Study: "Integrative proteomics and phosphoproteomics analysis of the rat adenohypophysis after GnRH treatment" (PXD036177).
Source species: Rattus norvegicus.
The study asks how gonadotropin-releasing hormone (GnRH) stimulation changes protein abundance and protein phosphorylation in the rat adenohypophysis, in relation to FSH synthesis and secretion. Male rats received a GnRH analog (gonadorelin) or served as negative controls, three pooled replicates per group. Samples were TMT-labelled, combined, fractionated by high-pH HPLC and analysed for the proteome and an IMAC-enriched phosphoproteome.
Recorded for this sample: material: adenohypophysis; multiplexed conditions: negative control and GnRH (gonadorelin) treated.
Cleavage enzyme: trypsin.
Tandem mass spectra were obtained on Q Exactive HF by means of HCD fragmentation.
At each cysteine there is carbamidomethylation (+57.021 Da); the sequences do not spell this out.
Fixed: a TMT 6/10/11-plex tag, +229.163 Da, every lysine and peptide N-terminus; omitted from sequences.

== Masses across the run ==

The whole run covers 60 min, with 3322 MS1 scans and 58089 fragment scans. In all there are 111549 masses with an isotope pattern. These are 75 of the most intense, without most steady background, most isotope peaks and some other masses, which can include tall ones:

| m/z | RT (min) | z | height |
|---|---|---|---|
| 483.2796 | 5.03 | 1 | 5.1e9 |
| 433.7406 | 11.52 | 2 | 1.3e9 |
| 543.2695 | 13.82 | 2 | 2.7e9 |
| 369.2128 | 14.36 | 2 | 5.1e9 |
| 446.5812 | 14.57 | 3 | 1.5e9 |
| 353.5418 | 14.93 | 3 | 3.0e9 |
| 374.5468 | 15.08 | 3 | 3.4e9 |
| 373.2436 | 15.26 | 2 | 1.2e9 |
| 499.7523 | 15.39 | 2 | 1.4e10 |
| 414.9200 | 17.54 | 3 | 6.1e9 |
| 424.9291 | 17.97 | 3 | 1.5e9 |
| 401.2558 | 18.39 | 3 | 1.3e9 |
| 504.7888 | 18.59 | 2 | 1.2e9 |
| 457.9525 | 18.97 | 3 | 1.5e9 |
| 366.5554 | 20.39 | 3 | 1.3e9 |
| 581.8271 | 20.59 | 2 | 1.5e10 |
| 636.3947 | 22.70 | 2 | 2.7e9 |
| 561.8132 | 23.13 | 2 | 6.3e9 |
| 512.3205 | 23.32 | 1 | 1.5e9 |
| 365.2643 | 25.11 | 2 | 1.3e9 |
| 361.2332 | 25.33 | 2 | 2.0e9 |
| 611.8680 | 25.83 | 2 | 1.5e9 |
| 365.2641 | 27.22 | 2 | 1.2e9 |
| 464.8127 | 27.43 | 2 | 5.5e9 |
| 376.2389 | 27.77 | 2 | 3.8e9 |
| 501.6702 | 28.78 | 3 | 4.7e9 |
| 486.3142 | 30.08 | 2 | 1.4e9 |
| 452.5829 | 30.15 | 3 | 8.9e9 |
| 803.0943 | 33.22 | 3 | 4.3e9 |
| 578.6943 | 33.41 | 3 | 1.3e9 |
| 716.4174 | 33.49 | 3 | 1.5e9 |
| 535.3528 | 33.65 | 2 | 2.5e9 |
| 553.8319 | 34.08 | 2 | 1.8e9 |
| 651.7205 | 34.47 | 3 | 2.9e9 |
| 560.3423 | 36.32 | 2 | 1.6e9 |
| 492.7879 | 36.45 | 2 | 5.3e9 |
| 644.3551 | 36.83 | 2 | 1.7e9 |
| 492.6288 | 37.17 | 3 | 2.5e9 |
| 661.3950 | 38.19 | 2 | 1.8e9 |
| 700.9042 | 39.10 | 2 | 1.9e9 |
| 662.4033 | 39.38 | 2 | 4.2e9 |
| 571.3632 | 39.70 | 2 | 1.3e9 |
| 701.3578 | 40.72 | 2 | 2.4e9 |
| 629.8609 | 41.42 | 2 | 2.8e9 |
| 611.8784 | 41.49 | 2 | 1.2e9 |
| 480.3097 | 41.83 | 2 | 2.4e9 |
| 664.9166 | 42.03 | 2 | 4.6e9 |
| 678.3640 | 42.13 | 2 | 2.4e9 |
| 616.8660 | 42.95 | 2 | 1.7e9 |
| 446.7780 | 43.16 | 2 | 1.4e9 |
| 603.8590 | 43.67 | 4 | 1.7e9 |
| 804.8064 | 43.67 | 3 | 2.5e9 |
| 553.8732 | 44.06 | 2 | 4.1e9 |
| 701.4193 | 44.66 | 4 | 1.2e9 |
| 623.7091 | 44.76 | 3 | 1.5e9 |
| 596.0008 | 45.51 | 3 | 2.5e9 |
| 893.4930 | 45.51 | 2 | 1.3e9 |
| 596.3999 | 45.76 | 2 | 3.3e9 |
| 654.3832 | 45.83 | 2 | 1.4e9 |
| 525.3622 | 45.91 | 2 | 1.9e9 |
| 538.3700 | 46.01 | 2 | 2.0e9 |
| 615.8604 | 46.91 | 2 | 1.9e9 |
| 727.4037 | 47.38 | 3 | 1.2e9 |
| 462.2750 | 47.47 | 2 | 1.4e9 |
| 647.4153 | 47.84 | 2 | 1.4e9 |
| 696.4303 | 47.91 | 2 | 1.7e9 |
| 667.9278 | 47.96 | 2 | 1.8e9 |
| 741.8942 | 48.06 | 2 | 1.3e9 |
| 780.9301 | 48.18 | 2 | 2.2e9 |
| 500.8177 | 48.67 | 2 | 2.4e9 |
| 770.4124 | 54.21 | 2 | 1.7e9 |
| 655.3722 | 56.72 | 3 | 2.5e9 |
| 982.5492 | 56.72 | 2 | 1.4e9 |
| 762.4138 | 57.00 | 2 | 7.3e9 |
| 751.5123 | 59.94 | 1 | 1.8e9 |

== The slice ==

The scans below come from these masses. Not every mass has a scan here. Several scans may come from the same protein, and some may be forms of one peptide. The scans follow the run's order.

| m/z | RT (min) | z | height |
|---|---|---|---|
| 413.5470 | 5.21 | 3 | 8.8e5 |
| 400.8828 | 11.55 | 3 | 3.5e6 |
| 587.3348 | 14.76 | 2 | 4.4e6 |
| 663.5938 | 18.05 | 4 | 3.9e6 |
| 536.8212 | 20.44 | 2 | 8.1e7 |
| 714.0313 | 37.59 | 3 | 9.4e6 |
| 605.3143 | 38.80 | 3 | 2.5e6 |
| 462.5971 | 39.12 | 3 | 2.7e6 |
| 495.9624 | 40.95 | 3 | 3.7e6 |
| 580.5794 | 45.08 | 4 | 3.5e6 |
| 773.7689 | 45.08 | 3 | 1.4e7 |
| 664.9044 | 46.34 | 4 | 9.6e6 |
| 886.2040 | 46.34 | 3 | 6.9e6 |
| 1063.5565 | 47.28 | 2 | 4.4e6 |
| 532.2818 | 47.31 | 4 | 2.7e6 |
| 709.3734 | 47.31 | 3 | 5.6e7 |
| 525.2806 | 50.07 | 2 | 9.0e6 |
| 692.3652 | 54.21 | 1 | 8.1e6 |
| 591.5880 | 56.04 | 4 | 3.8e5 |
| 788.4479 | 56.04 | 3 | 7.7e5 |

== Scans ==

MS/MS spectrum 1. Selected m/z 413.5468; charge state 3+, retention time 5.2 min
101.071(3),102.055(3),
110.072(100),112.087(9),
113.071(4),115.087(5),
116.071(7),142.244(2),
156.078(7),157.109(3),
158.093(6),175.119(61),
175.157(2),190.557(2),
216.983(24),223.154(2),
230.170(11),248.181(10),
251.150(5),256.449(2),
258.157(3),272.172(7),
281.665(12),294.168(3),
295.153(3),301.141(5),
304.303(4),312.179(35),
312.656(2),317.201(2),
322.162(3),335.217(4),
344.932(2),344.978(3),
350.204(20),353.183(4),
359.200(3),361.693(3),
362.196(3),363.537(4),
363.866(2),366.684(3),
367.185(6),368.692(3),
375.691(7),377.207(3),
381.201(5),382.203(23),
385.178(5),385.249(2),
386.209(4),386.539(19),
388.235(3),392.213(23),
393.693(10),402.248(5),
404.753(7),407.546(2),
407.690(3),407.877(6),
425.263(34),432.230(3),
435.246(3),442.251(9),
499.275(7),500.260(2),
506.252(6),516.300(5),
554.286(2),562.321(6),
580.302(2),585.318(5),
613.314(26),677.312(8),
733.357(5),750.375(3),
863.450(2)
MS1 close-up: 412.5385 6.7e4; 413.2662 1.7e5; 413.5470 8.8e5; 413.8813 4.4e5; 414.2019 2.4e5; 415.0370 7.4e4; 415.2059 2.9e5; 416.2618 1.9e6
Identified fragments:
- 102.06: imm. E
- 110.07: imm. H
- 112.09: imm. R-NH3
- 157.11: y1-H2O
- 158.09: y1-NH3
- 175.12: y1
- 223.15: internal HL-CO
- 230.17: whole tag
- 251.15: internal HL
- 281.67: y4^2+
- 294.17: y2-H2O
- 295.15: y2-NH3
- 312.18: y2
- 377.21: b1
- 392.21: p-CH4SO^3+
- 407.55: p-H2O^3+
- 407.69: b5^2+
- 407.88: p-NH3^3+
- 425.26: y3
- 442.25: b2-CH4SO
- 499.28: b3-CH4SO
- 506.25: b2
- 562.32: y4
- 613.31: b4-CH4SO
- 677.31: b4
- 750.38: b5-CH4SO
Best hit: M[Oxidation]EGNHLHR (0.98)

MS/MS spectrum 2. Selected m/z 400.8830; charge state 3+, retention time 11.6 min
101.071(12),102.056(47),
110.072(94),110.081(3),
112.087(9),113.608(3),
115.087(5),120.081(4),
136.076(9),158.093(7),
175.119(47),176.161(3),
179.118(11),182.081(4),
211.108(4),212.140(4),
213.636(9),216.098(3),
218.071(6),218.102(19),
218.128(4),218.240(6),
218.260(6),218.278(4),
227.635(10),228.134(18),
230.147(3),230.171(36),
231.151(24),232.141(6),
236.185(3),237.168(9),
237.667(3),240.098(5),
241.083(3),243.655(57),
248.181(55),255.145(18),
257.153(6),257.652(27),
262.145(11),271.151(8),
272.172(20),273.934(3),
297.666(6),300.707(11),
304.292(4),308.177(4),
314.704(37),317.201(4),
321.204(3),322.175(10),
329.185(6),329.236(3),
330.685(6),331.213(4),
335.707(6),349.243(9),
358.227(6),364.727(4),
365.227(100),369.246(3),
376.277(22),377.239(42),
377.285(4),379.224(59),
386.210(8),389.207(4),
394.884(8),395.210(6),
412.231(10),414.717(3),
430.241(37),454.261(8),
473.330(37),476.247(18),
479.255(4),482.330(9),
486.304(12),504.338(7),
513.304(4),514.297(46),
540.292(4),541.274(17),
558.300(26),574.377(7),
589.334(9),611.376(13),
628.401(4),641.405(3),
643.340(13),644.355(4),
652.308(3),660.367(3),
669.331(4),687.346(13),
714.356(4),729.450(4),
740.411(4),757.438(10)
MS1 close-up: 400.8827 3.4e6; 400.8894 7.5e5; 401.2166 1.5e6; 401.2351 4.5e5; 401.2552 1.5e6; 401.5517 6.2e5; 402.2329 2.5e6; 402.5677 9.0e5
Identified fragments:
- 101.07: imm. Q
- 110.07: imm. H
- 112.09: imm. R-NH3
- 120.08: imm. F
- 158.09: y1-NH3
- 175.12: y1
- 230.17: whole tag
- 255.15: y2-NH3
- 257.65: b2^2+
- 272.17: y2
- 322.18: b3^2+
- 349.24: a1
- 377.24: b1
- 394.88: p-H2O^3+
- 395.21: p-NH3^3+
- 412.23: y4-H2O
- 414.72: b5^2+
- 430.24: y4
- 486.30: a2
- 514.30: b2
- 540.29: y5-H2O
- 541.27: y5-NH3
- 558.30: y5
- 643.34: b3
- 669.33: y6-H2O
- 687.35: y6
Best hit: FHQ[Deamidated]QGTPR (0.99)

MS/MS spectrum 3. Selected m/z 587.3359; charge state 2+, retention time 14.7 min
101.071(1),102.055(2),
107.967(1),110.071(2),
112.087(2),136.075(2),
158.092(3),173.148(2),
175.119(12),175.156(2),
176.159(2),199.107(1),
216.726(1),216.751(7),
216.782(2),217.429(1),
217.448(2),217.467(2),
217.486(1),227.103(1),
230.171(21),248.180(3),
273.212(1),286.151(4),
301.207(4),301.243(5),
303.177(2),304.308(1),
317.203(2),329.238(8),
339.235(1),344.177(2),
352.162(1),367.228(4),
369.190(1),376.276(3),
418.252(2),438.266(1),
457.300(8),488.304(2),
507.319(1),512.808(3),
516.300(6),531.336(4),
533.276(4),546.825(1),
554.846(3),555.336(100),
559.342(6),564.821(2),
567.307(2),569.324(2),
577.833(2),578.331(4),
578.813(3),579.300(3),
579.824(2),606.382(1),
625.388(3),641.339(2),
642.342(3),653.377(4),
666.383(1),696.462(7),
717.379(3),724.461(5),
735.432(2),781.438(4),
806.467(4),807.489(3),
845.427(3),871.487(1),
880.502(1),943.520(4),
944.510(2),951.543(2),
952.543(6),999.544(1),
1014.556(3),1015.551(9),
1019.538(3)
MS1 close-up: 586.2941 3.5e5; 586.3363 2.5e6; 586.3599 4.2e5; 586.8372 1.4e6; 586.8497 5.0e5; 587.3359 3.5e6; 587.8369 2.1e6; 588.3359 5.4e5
Identified fragments:
- 101.07: imm. Q
- 112.09: imm. R-NH3
- 158.09: y1-NH3
- 175.12: y1
- 230.17: whole tag
- 286.15: y2-NH3
- 301.24: a1
- 303.18: y2
- 329.24: b1
- 457.30: b2
- 555.34: p-CH4SO^2+
- 578.33: p-H2O^2+
- 578.81: p-NH3^2+
- 625.39: b4
- 653.38: y6-CH4SO
- 696.46: a5
- 717.38: y6
- 724.46: b5
- 807.49: b6-CH4SO
- 845.43: y7
- 871.49: b6
- 999.54: b7
Best hit: VQPAVM[Oxidation]QR (0.99)

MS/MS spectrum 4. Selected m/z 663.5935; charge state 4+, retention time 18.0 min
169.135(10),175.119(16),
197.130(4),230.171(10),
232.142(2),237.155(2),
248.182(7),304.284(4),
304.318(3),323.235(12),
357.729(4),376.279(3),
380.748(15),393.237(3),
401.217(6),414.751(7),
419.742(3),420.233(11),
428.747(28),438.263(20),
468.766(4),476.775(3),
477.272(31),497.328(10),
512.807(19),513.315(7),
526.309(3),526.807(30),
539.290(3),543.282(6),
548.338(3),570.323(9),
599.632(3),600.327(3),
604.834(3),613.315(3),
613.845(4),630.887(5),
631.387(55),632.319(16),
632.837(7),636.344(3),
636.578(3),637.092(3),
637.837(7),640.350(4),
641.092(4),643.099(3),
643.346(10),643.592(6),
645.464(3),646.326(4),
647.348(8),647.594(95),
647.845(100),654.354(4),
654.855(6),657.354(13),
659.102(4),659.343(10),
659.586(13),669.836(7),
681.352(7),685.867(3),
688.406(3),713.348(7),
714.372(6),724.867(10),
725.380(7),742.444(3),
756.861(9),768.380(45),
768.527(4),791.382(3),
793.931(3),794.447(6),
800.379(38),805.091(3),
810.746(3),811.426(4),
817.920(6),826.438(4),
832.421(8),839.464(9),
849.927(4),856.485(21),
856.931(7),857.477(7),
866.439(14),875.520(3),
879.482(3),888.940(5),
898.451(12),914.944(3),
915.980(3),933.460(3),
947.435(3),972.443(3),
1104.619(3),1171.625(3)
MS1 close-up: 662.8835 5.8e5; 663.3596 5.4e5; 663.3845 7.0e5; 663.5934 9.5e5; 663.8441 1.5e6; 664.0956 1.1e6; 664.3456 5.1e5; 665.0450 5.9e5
Identified fragments:
- 175.12: y1
- 230.17: whole tag
- 237.16: b2^2+
- 323.24: y3^2+
- 380.75: y4^2+
- 419.74: b6-H2O^2+
- 420.23: b6-NH3^2+
- 428.75: b6^2+
- 438.26: y5^2+
- 468.77: b7-NH3^2+
- 477.27: b7^2+
- 526.81: b8^2+
- 539.29: y7^2+
- 570.32: b9^2+
- 604.83: b10-H2O^2+
- 613.85: b10^2+
- 632.32: y9-H2O^2+
- 645.46: y3
- 647.59: p-CH4SO^4+
- 647.85: p-CH4SO^4+ M+1
- 657.35: b11^2+
- 659.34: p-NH3^4+
- 669.84: y10^2+
- 681.35: y11-CH4SO^2+
- 685.87: b12^2+
- 713.35: y11^2+
- 714.37: b13^2+
- 724.87: y12-CH4SO^2+
- 742.44: b5
- 756.86: y12^2+
- 768.38: y13-CH4SO^2+
- 791.38: y13-H2O^2+
- 800.38: y13^2+
- 839.46: b6-NH3
- 856.49: b6
- 866.44: y15-CH4SO^2+
- 875.52: y5
- 898.45: y15^2+
Best hit: RSPATNPVSSSGGM[Oxidation]SDDDKIR (0.99)

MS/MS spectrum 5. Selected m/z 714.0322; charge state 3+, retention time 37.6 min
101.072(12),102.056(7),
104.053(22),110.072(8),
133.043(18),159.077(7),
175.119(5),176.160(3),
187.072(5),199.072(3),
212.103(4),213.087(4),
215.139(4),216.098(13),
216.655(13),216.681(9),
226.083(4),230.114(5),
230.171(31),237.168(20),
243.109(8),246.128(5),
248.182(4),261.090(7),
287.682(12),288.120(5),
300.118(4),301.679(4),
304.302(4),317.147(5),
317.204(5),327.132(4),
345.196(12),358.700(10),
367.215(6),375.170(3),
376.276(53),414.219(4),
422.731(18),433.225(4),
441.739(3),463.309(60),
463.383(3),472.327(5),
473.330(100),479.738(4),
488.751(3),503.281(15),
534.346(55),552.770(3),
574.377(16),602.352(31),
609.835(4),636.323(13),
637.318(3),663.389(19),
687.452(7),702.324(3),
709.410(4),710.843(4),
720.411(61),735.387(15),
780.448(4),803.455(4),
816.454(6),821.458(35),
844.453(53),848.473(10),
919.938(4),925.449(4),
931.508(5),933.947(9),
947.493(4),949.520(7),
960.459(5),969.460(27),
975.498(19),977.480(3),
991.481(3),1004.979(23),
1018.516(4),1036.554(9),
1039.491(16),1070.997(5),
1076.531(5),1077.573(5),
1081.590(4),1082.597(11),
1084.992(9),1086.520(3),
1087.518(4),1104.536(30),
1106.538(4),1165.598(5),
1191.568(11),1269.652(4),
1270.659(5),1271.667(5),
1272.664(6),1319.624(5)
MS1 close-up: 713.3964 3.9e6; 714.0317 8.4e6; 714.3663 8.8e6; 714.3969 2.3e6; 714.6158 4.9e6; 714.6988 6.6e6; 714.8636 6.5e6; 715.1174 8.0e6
Identified fragments:
- 101.07: imm. Q
- 102.06: imm. E
- 104.05: imm. M
- 159.08: internal TG
- 187.07: internal GE
- 212.10: internal QT-H2O
- 216.10: internal SQ
- 230.11: internal QT
- 230.17: whole tag
- 243.11: internal NQ
- 261.09: internal ME
- 288.12: internal TGE
- 317.15: internal SQT
- 317.20: b1
- 376.28: y1
- 463.31: y2
- 503.28: b2
- 534.35: y3
- 602.35: b3
- 663.39: y4
- 720.41: y5
- 803.46: y6-H2O
- 816.45: a5
- 821.46: y6
- 844.45: b5
- 931.51: y7-H2O
- 947.49: a6
- 949.52: y7
- 975.50: b6
- 1036.55: y8
- 1086.52: b7-H2O
- 1087.52: b7-NH3
- 1104.54: b7
- 1165.60: y9
- 1191.57: b8
- 1319.62: b9
Best hit: SWVNQMESQTGEASK (0.99)

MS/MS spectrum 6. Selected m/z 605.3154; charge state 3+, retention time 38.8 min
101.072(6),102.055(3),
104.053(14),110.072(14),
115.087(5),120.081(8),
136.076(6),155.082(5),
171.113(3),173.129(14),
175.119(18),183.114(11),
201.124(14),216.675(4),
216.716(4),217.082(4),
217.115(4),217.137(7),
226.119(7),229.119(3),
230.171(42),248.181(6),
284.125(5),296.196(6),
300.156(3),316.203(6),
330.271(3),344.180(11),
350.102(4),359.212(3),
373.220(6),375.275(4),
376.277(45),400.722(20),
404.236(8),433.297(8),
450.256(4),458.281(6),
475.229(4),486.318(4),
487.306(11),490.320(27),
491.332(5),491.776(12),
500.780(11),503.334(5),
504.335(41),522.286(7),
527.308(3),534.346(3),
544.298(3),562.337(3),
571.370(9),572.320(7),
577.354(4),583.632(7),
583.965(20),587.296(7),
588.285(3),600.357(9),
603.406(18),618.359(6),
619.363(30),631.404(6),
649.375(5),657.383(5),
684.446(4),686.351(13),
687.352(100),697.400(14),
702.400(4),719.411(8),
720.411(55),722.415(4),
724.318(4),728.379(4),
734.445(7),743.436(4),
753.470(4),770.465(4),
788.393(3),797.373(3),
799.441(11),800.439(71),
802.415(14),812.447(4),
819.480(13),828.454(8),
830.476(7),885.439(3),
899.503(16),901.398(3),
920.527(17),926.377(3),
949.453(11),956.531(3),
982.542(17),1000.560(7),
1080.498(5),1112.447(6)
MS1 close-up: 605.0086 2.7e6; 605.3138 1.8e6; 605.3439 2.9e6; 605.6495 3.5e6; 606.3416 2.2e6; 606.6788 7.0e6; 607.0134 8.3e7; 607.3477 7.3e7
Identified fragments:
- 101.07: imm. Q
- 102.06: imm. E
- 104.05: imm. M
- 230.17: whole tag
- 359.21: b1
- 376.28: y1
- 490.32: y2
- 600.36: b3
- 603.41: y3
- 734.45: y4
- 802.42: b5
- 949.45: b6
- 1080.50: b7
Best hit: EQLSDM[Oxidation]MMINK (0.90)

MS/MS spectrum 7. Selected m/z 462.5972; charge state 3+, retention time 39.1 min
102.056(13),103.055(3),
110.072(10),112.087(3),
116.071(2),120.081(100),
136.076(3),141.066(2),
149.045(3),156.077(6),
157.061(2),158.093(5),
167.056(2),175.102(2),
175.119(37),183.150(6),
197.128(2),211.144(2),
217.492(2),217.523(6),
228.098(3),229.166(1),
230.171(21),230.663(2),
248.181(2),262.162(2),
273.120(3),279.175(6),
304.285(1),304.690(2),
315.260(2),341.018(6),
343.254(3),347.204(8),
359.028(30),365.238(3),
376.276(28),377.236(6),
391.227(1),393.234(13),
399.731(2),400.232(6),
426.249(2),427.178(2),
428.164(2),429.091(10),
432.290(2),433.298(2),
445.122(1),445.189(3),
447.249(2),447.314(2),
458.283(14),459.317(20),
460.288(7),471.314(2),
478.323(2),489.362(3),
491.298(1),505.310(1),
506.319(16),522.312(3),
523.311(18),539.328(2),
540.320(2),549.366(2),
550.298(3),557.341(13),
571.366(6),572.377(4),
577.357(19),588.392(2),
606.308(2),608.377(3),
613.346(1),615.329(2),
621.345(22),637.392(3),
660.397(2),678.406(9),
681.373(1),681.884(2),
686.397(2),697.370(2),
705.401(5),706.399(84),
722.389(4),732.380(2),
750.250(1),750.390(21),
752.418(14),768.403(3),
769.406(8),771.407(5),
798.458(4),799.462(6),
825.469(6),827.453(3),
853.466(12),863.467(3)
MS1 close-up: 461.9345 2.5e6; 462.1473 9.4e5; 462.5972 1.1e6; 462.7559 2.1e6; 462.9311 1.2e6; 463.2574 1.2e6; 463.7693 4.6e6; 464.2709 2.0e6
Identified fragments:
- 102.06: imm. E
- 136.08: imm. Y
- 230.17: whole tag
- 262.16: y2^2+
- 365.24: a1
- 376.28: y1
- 393.23: b1
- 459.32: y2-CH4SO
- 478.32: a2
- 506.32: b2
- 523.31: y2
- 621.35: b3
- 722.39: a4
- 732.38: b4-H2O
- 750.39: b4
- 863.47: b5
Best hit: YLDELM[Oxidation]K (0.98)

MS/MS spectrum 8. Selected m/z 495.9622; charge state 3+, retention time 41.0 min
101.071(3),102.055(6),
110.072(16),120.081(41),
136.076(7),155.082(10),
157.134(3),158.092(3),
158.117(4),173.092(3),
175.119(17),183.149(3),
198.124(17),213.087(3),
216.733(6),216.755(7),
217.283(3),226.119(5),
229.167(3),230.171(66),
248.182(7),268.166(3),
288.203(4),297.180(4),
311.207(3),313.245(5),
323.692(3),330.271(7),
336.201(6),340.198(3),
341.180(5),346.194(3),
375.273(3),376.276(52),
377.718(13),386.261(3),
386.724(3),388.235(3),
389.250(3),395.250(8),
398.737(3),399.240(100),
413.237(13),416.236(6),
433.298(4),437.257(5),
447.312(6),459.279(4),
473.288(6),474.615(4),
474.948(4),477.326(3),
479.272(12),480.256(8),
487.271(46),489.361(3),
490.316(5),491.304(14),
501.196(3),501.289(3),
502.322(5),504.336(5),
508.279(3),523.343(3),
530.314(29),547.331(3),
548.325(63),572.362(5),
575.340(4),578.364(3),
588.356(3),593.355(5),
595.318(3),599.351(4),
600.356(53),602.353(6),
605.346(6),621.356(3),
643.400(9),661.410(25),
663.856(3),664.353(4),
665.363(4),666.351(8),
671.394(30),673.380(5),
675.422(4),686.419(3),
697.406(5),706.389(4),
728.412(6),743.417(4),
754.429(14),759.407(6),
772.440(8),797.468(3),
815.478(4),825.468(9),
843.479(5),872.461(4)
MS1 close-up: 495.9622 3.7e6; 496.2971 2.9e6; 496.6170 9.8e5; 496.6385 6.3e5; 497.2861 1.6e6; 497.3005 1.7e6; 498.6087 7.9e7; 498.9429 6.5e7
Identified fragments:
- 155.08: internal AT[Dehydrated]
- 226.12: internal AT[Dehydrated]A
- 230.17: whole tag
- 268.17: internal LAT[Dehydrated]
- 376.28: y1
- 388.24: a2
- 399.24: y6-H2O^2+
- 416.24: b2
- 459.28: a3
- 473.29: y2-H2O
- 487.27: b3
- 491.30: y2
- 530.31: y3-H2O
- 548.33: y3
- 572.36: a4
- 600.36: b4
- 643.40: y4-H2O
- 661.41: y4
- 671.39: b5
- 754.43: b6
- 797.47: y6-H2O
- 815.48: y6
- 825.47: b7
Best hit: DAALAT[Dehydrated]ALGDK (0.75)

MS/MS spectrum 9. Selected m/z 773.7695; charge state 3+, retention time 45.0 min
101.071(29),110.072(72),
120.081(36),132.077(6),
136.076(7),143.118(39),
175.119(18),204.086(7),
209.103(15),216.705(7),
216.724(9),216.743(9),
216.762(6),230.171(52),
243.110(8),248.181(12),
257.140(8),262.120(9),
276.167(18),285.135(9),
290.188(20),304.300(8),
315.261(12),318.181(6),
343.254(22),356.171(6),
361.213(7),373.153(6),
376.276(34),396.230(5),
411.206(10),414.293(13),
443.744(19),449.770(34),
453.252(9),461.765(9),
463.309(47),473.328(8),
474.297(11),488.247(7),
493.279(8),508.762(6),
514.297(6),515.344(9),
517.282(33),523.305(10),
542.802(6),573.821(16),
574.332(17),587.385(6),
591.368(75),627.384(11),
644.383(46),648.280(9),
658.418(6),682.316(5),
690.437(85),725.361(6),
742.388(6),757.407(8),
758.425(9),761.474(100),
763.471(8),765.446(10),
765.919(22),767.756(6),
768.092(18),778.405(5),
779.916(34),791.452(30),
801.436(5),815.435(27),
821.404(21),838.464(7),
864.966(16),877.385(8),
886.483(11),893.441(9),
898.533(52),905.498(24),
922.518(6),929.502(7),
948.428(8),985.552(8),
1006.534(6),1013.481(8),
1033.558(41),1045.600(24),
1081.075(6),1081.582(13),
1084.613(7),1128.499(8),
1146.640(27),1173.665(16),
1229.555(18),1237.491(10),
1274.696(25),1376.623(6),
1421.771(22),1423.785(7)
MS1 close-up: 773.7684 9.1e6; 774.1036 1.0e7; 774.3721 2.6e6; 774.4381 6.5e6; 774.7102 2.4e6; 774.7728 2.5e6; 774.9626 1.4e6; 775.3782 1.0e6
Identified fragments:
- 101.07: imm. Q
- 110.07: imm. H
- 120.08: imm. F
- 209.10: internal HA
- 230.17: whole tag
- 243.11: internal NQ
- 257.14: internal FH-CO
- 262.12: internal FN
- 285.14: internal FH
- 315.26: a1
- 343.25: b1
- 356.17: internal FHA
- 376.28: y1
- 414.29: b2
- 449.77: y6^2+
- 463.31: y2
- 514.30: y7-H2O^2+
- 515.34: b3
- 517.28: internal QLQF
- 523.31: y7^2+
- 591.37: y3
- 644.38: b4
- 690.44: y4
- 761.47: y5
- 768.09: p-NH3^3+
- 779.92: b11^2+
- 791.45: b5
- 815.44: b12^2+
- 838.46: y12^2+
- 864.97: b13^2+
- 898.53: y6
- 905.50: b6
- 1033.56: b7
- 1045.60: y7
- 1146.64: b8
- 1173.67: y8
- 1274.70: b9
- 1421.77: b10
Best hit: IATEFNQLQFHAVQSK (0.99)
Likely also present: HFIMQVVCEATQCPDTR/3 at m/z 774.38, with y1 175.12, y2 276.17, y4 488.25, b3 627.38, y5 648.28, b4 758.43, y7 877.39, b5 886.48, y8 948.43, b6 985.55, y10 1237.49

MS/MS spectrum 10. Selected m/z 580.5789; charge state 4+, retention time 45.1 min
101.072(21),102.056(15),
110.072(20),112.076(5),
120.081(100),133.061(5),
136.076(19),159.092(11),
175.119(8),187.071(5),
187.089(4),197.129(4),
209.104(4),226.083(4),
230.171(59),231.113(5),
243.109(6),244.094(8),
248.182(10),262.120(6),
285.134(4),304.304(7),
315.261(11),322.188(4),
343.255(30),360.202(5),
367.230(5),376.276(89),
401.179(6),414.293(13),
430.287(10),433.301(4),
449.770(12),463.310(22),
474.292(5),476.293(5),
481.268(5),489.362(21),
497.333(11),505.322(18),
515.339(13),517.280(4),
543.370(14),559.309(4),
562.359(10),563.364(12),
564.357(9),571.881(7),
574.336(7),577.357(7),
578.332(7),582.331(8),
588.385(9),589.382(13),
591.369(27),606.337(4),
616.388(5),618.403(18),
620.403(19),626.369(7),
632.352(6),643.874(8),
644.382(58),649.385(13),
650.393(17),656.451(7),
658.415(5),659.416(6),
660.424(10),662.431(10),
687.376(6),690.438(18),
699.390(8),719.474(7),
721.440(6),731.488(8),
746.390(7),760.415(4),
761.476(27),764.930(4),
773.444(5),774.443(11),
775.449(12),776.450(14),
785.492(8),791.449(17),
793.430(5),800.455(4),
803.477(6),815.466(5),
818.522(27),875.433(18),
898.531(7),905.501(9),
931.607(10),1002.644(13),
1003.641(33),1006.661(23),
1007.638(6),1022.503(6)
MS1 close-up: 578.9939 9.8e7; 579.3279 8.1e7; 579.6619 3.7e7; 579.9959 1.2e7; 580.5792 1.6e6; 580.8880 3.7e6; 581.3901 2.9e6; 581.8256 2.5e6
The same neutral mass as scan 9, at another charge and at about the same time. Shared peaks include scan 9's b6, y1, y2, y3, y4, y5, y6 and y6^2+.
Identified fragments:
- 101.07: imm. Q
- 102.06: imm. E
- 110.07: imm. H
- 120.08: imm. F
- 209.10: internal HA
- 230.17: whole tag
- 243.11: internal NQ
- 262.12: internal FN
- 285.13: internal FH
- 315.26: a1
- 343.26: b1
- 376.28: y1
- 414.29: b2
- 449.77: y6^2+
- 463.31: y2
- 497.33: b3-H2O
- 515.34: b3
- 517.28: internal QLQF
- 559.31: y12^3+
- 574.34: y3-NH3
- 578.33: y8-H2O^2+
- 591.37: y3
- 616.39: a4
- 626.37: b4-H2O
- 643.87: y9^2+
- 644.38: b4
- 690.44: y4
- 699.39: y10-NH3^2+
- 761.48: y5
- 764.93: y11^2+
- 773.44: b5-H2O
- 791.45: b5
- 898.53: y6
- 905.50: b6
Best hit: IATEFNQLQFHAVQSK (0.99)

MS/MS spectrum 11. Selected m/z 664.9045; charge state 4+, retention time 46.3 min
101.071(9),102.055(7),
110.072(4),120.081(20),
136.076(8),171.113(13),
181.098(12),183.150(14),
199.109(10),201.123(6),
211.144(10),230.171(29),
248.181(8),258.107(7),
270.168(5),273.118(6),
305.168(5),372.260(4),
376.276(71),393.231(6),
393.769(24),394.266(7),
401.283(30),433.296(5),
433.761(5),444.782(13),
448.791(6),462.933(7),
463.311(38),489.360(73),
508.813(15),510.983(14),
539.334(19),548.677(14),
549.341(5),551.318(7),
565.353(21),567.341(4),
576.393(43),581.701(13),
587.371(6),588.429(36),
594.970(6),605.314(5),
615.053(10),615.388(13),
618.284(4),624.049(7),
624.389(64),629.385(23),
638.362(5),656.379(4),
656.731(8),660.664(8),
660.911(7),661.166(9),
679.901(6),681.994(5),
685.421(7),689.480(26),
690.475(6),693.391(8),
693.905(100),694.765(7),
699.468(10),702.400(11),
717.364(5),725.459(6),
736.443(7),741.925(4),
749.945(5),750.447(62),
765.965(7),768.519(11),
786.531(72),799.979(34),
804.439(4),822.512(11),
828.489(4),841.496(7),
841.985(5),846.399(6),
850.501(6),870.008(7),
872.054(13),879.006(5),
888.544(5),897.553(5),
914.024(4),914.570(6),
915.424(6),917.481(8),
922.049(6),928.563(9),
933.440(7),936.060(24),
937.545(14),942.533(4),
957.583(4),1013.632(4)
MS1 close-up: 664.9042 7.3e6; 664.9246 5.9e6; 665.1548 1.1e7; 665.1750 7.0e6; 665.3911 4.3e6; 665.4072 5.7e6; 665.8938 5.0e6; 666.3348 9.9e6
Identified fragments:
- 101.07: imm. Q
- 102.06: imm. E
- 171.11: internal PT-CO
- 181.10: internal PT-H2O
- 199.11: internal PT
- 201.12: internal VT
- 230.17: whole tag
- 258.11: internal QE
- 273.12: internal TGN
- 376.28: y1
- 393.77: y5^2+
- 444.78: b4^2+
- 489.36: y2
- 508.81: b5^2+
- 565.35: b6^2+
- 588.43: y3
- 629.39: b7^2+
- 689.48: y4
- 693.91: b8^2+
- 741.93: b9-NH3^2+
- 750.45: b9^2+
- 768.52: y5-H2O
- 786.53: y5
- 799.98: b10^2+
- 841.50: b11-H2O^2+
- 841.99: b11-NH3^2+
- 850.50: b11^2+
- 870.01: b12-H2O^2+
- 879.01: b12^2+
- 942.53: y15^2+
Best hit: SKVDQIQEIVTGNPTVIK (0.99)

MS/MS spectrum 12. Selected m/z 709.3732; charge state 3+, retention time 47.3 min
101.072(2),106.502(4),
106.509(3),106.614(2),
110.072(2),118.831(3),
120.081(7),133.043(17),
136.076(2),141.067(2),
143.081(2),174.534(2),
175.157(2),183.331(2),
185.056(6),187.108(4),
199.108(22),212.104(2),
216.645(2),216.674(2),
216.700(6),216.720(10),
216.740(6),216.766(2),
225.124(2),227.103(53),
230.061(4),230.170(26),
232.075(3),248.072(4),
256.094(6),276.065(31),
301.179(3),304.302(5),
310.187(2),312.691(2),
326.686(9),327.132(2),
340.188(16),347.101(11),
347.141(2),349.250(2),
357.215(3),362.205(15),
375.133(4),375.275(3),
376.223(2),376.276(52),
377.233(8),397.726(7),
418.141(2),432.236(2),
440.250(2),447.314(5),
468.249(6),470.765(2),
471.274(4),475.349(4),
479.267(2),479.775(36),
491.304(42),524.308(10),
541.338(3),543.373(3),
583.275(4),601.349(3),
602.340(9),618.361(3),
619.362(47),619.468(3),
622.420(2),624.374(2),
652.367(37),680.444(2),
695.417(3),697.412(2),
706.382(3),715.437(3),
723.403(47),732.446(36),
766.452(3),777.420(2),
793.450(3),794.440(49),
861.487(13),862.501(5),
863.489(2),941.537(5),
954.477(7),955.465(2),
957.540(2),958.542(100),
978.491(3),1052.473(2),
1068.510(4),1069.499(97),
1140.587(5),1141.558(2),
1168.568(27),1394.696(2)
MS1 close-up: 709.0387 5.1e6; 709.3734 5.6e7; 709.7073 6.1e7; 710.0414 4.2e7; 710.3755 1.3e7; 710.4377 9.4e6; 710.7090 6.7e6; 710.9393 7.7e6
Identified fragments:
- 101.07: imm. Q
- 120.08: imm. F
- 133.04: imm. C(cam)
- 143.08: internal AA
- 199.11: internal PE-CO
- 227.10: internal PE
- 230.17: whole tag
- 232.08: internal AC
- 248.07: internal CD-CO
- 276.07: internal CD
- 301.18: y3-H2O^2+
- 310.19: y3^2+
- 340.19: internal PEL
- 347.10: internal ACD
- 375.13: internal CDV
- 376.28: y1
- 418.14: internal AACD
- 468.25: internal PELQ
- 470.77: y6-H2O^2+
- 479.78: y6^2+
- 491.30: y2
- 524.31: b2
- 583.28: internal PELQD
- 601.35: y3-H2O
- 602.34: y3-NH3
- 619.36: y3
- 624.37: a3
- 652.37: b3
- 706.38: b4-NH3
- 723.40: b4
- 732.45: y4
- 777.42: b5-NH3
- 794.44: b5
- 861.49: y5
- 954.48: b6
- 958.54: y6
- 1052.47: b7-NH3
- 1069.50: b7
- 1168.57: b8
Best hit: FFQAACDVPELQDK (0.99)

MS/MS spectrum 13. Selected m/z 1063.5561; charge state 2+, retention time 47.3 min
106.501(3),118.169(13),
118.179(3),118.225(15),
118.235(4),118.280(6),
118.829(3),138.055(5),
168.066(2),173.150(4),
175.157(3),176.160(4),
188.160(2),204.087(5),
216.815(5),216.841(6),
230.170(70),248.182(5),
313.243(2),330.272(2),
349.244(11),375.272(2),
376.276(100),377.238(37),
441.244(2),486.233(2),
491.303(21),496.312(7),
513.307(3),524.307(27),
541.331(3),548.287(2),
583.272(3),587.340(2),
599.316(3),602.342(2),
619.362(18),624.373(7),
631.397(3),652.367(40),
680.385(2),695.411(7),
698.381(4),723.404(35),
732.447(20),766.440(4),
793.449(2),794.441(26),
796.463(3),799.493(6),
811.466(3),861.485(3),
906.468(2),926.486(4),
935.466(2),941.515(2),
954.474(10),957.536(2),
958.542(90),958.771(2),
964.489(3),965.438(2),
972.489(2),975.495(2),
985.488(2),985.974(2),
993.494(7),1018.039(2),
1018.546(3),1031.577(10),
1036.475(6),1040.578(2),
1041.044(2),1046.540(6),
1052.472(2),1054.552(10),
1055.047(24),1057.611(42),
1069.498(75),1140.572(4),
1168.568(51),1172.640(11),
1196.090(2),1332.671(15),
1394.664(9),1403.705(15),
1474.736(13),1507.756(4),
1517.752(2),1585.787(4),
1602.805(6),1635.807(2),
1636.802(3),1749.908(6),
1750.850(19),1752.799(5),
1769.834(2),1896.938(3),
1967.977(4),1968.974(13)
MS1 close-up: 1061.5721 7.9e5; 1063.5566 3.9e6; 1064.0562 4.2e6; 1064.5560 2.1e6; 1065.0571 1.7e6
The same neutral mass as scan 12, in a different charge state and at about the same time. The peaks in common include that scan's b7, b8, y1, y2, y3, y4, y5 and y6.
Identified fragments:
- 230.17: whole tag
- 349.24: a1
- 376.28: y1
- 377.24: b1
- 491.30: y2
- 496.31: a2
- 524.31: b2
- 583.27: internal PELQD
- 602.34: y3-NH3
- 619.36: y3
- 624.37: a3
- 652.37: b3
- 695.41: a4
- 723.40: b4
- 732.45: y4
- 794.44: b5
- 861.49: y5
- 941.52: y6-NH3
- 954.47: b6
- 958.54: y6
- 1040.58: y7-NH3
- 1052.47: b7-NH3
- 1054.55: p-H2O^2+
- 1055.05: p-NH3^2+
- 1057.61: y7
- 1069.50: b7
- 1140.57: a8
- 1168.57: b8
- 1172.64: y8
- 1332.67: y9
- 1394.66: b10
- 1403.71: y10
- 1474.74: y11
- 1507.76: b11
- 1585.79: y12-NH3
- 1602.81: y12
- 1635.81: b12
- 1636.80: b12 M+1
Best hit: FFQAACDVPELQDK (0.99)

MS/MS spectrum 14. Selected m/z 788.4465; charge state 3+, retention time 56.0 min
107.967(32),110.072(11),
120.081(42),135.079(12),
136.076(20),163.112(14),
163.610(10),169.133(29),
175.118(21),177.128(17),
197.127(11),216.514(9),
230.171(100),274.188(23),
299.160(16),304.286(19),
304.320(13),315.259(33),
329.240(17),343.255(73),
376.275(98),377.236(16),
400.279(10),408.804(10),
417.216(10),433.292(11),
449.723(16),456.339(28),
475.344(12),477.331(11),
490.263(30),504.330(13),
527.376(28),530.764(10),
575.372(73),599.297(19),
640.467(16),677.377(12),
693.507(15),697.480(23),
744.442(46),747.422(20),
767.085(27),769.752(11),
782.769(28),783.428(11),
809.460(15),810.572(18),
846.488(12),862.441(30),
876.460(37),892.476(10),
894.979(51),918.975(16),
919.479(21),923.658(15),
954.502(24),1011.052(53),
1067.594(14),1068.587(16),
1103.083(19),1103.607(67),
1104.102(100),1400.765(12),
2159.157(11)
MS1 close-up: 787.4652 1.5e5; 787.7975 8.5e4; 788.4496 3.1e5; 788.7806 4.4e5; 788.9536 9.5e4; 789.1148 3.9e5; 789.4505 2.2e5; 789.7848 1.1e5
Identified fragments:
- 230.17: whole tag
- 315.26: a1
- 343.26: b1
- 376.28: y1
- 456.34: b2
- 504.33: y2
- 527.38: b3
- 575.37: y3
- 599.30: y9^2+
- 640.47: b4
- 697.48: b5
- 747.42: y5
- 782.77: p-NH3^3+
- 810.57: b6
- 862.44: y14^2+
- 876.46: y6
- 918.98: y15^2+
- 919.48: y15^2+ M+1
- 923.66: b7
- 954.50: y16^2+
- 1011.05: y17^2+
Best hit: ILAIGLINEALDEGDAQK, carrying a sodium ion in place of a proton (+21.982 Da) at an undetermined site (0.90)

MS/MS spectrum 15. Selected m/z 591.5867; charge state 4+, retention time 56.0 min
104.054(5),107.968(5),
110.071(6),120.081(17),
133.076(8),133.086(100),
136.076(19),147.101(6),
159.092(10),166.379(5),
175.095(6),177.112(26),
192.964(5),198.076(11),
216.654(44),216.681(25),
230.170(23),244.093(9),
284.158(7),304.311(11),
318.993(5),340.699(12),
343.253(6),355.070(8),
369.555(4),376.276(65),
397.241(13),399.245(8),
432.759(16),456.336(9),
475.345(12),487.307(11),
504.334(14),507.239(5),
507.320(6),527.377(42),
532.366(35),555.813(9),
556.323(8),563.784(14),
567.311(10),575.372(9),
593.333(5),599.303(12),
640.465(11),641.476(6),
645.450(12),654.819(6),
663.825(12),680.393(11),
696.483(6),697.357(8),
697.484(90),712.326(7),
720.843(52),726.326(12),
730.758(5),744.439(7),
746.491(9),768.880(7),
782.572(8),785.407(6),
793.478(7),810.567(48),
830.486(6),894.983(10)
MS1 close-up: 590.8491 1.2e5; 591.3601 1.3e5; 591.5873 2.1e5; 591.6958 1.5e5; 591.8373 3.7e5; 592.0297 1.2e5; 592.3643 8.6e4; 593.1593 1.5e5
The same neutral mass as scan 14, at another charge and at about the same time. The peaks in common include that scan's b3, b4, b5, b6, y1, y2, y3 and y9^2+.
Identified fragments:
- 230.17: whole tag
- 244.09: internal NE
- 343.25: b1
- 376.28: y1
- 456.34: b2
- 487.31: y2-NH3
- 504.33: y2
- 507.24: y7^2+
- 527.38: b3
- 563.78: y8^2+
- 575.37: y3
- 599.30: y9^2+
- 640.47: b4
- 654.82: y10-H2O^2+
- 663.83: y10^2+
- 697.48: b5
- 712.33: y11-NH3^2+
- 720.84: y11^2+
- 768.88: y12-NH3^2+
- 782.57: a6
- 810.57: b6
Best hit: ILAIGLINEALDEGDAQK, carrying a sodium ion in place of a proton (+21.982 Da) at an undetermined site (0.90)

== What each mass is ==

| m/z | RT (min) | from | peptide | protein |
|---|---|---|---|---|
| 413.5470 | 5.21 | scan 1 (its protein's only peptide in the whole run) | M[Oxidation]EGNHLHR | Mbtps1 (rests on one peptide) |
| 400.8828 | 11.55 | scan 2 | FHQ[Deamidated]QGTPR | Lmnb1 |
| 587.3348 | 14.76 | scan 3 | VQPAVM[Oxidation]QR | Cog2 |
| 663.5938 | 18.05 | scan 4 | RSPATNPVSSSGGM[Oxidation]SDDDKIR | Cog2 |
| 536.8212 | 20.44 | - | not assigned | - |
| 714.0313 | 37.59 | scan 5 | SWVNQMESQTGEASK | Iqgap1 |
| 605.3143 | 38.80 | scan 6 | EQLSDM[Oxidation]MMINK | Iqgap1 |
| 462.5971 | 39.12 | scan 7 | YLDELM[Oxidation]K | Iqgap1 |
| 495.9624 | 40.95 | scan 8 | DAALAT[Dehydrated]ALGDK (uncertain) | Lmnb1, if the peptide is right |
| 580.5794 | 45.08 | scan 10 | IATEFNQLQFHAVQSK | Cog2 |
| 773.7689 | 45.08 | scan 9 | IATEFNQLQFHAVQSK | Cog2 |
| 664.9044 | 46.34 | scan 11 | SKVDQIQEIVTGNPTVIK | Iqgap1 |
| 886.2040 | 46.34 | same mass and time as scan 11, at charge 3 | SKVDQIQEIVTGNPTVIK | Iqgap1 |
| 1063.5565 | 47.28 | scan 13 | FFQAACDVPELQDK | Iqgap1 |
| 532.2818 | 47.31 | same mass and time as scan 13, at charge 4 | FFQAACDVPELQDK | Iqgap1 |
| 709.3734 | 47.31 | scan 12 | FFQAACDVPELQDK | Iqgap1 |
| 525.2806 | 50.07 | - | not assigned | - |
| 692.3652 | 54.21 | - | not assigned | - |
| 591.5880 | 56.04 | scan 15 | ILAIGLINEALDEGDAQK and a sodium ion in place of a proton (+21.982 Da), position not fixed by the fragments | Iqgap1 |
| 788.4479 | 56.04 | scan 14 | ILAIGLINEALDEGDAQK with a sodium ion in place of a proton (+21.982 Da); the site is not settled | Iqgap1 |

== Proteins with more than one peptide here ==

- Scans 3, 4, 9 and 10: 3 peptides of Conserved oligomeric Golgi complex subunit 2 (Cog2, A6KJ08). These scans cover residues 173-188, 618-625 and 664-684 of its 730 residues.
- Scans 5, 6, 7, 11, 12, 13, 14 and 15: 6 peptides of IQ motif containing GTPase activating protein 1 (Iqgap1, A0A8I6AJK7). These scans cover residues 616-622, 658-675, 1062-1072, 1155-1172, 1216-1230 and 1384-1397 of its 1776 residues.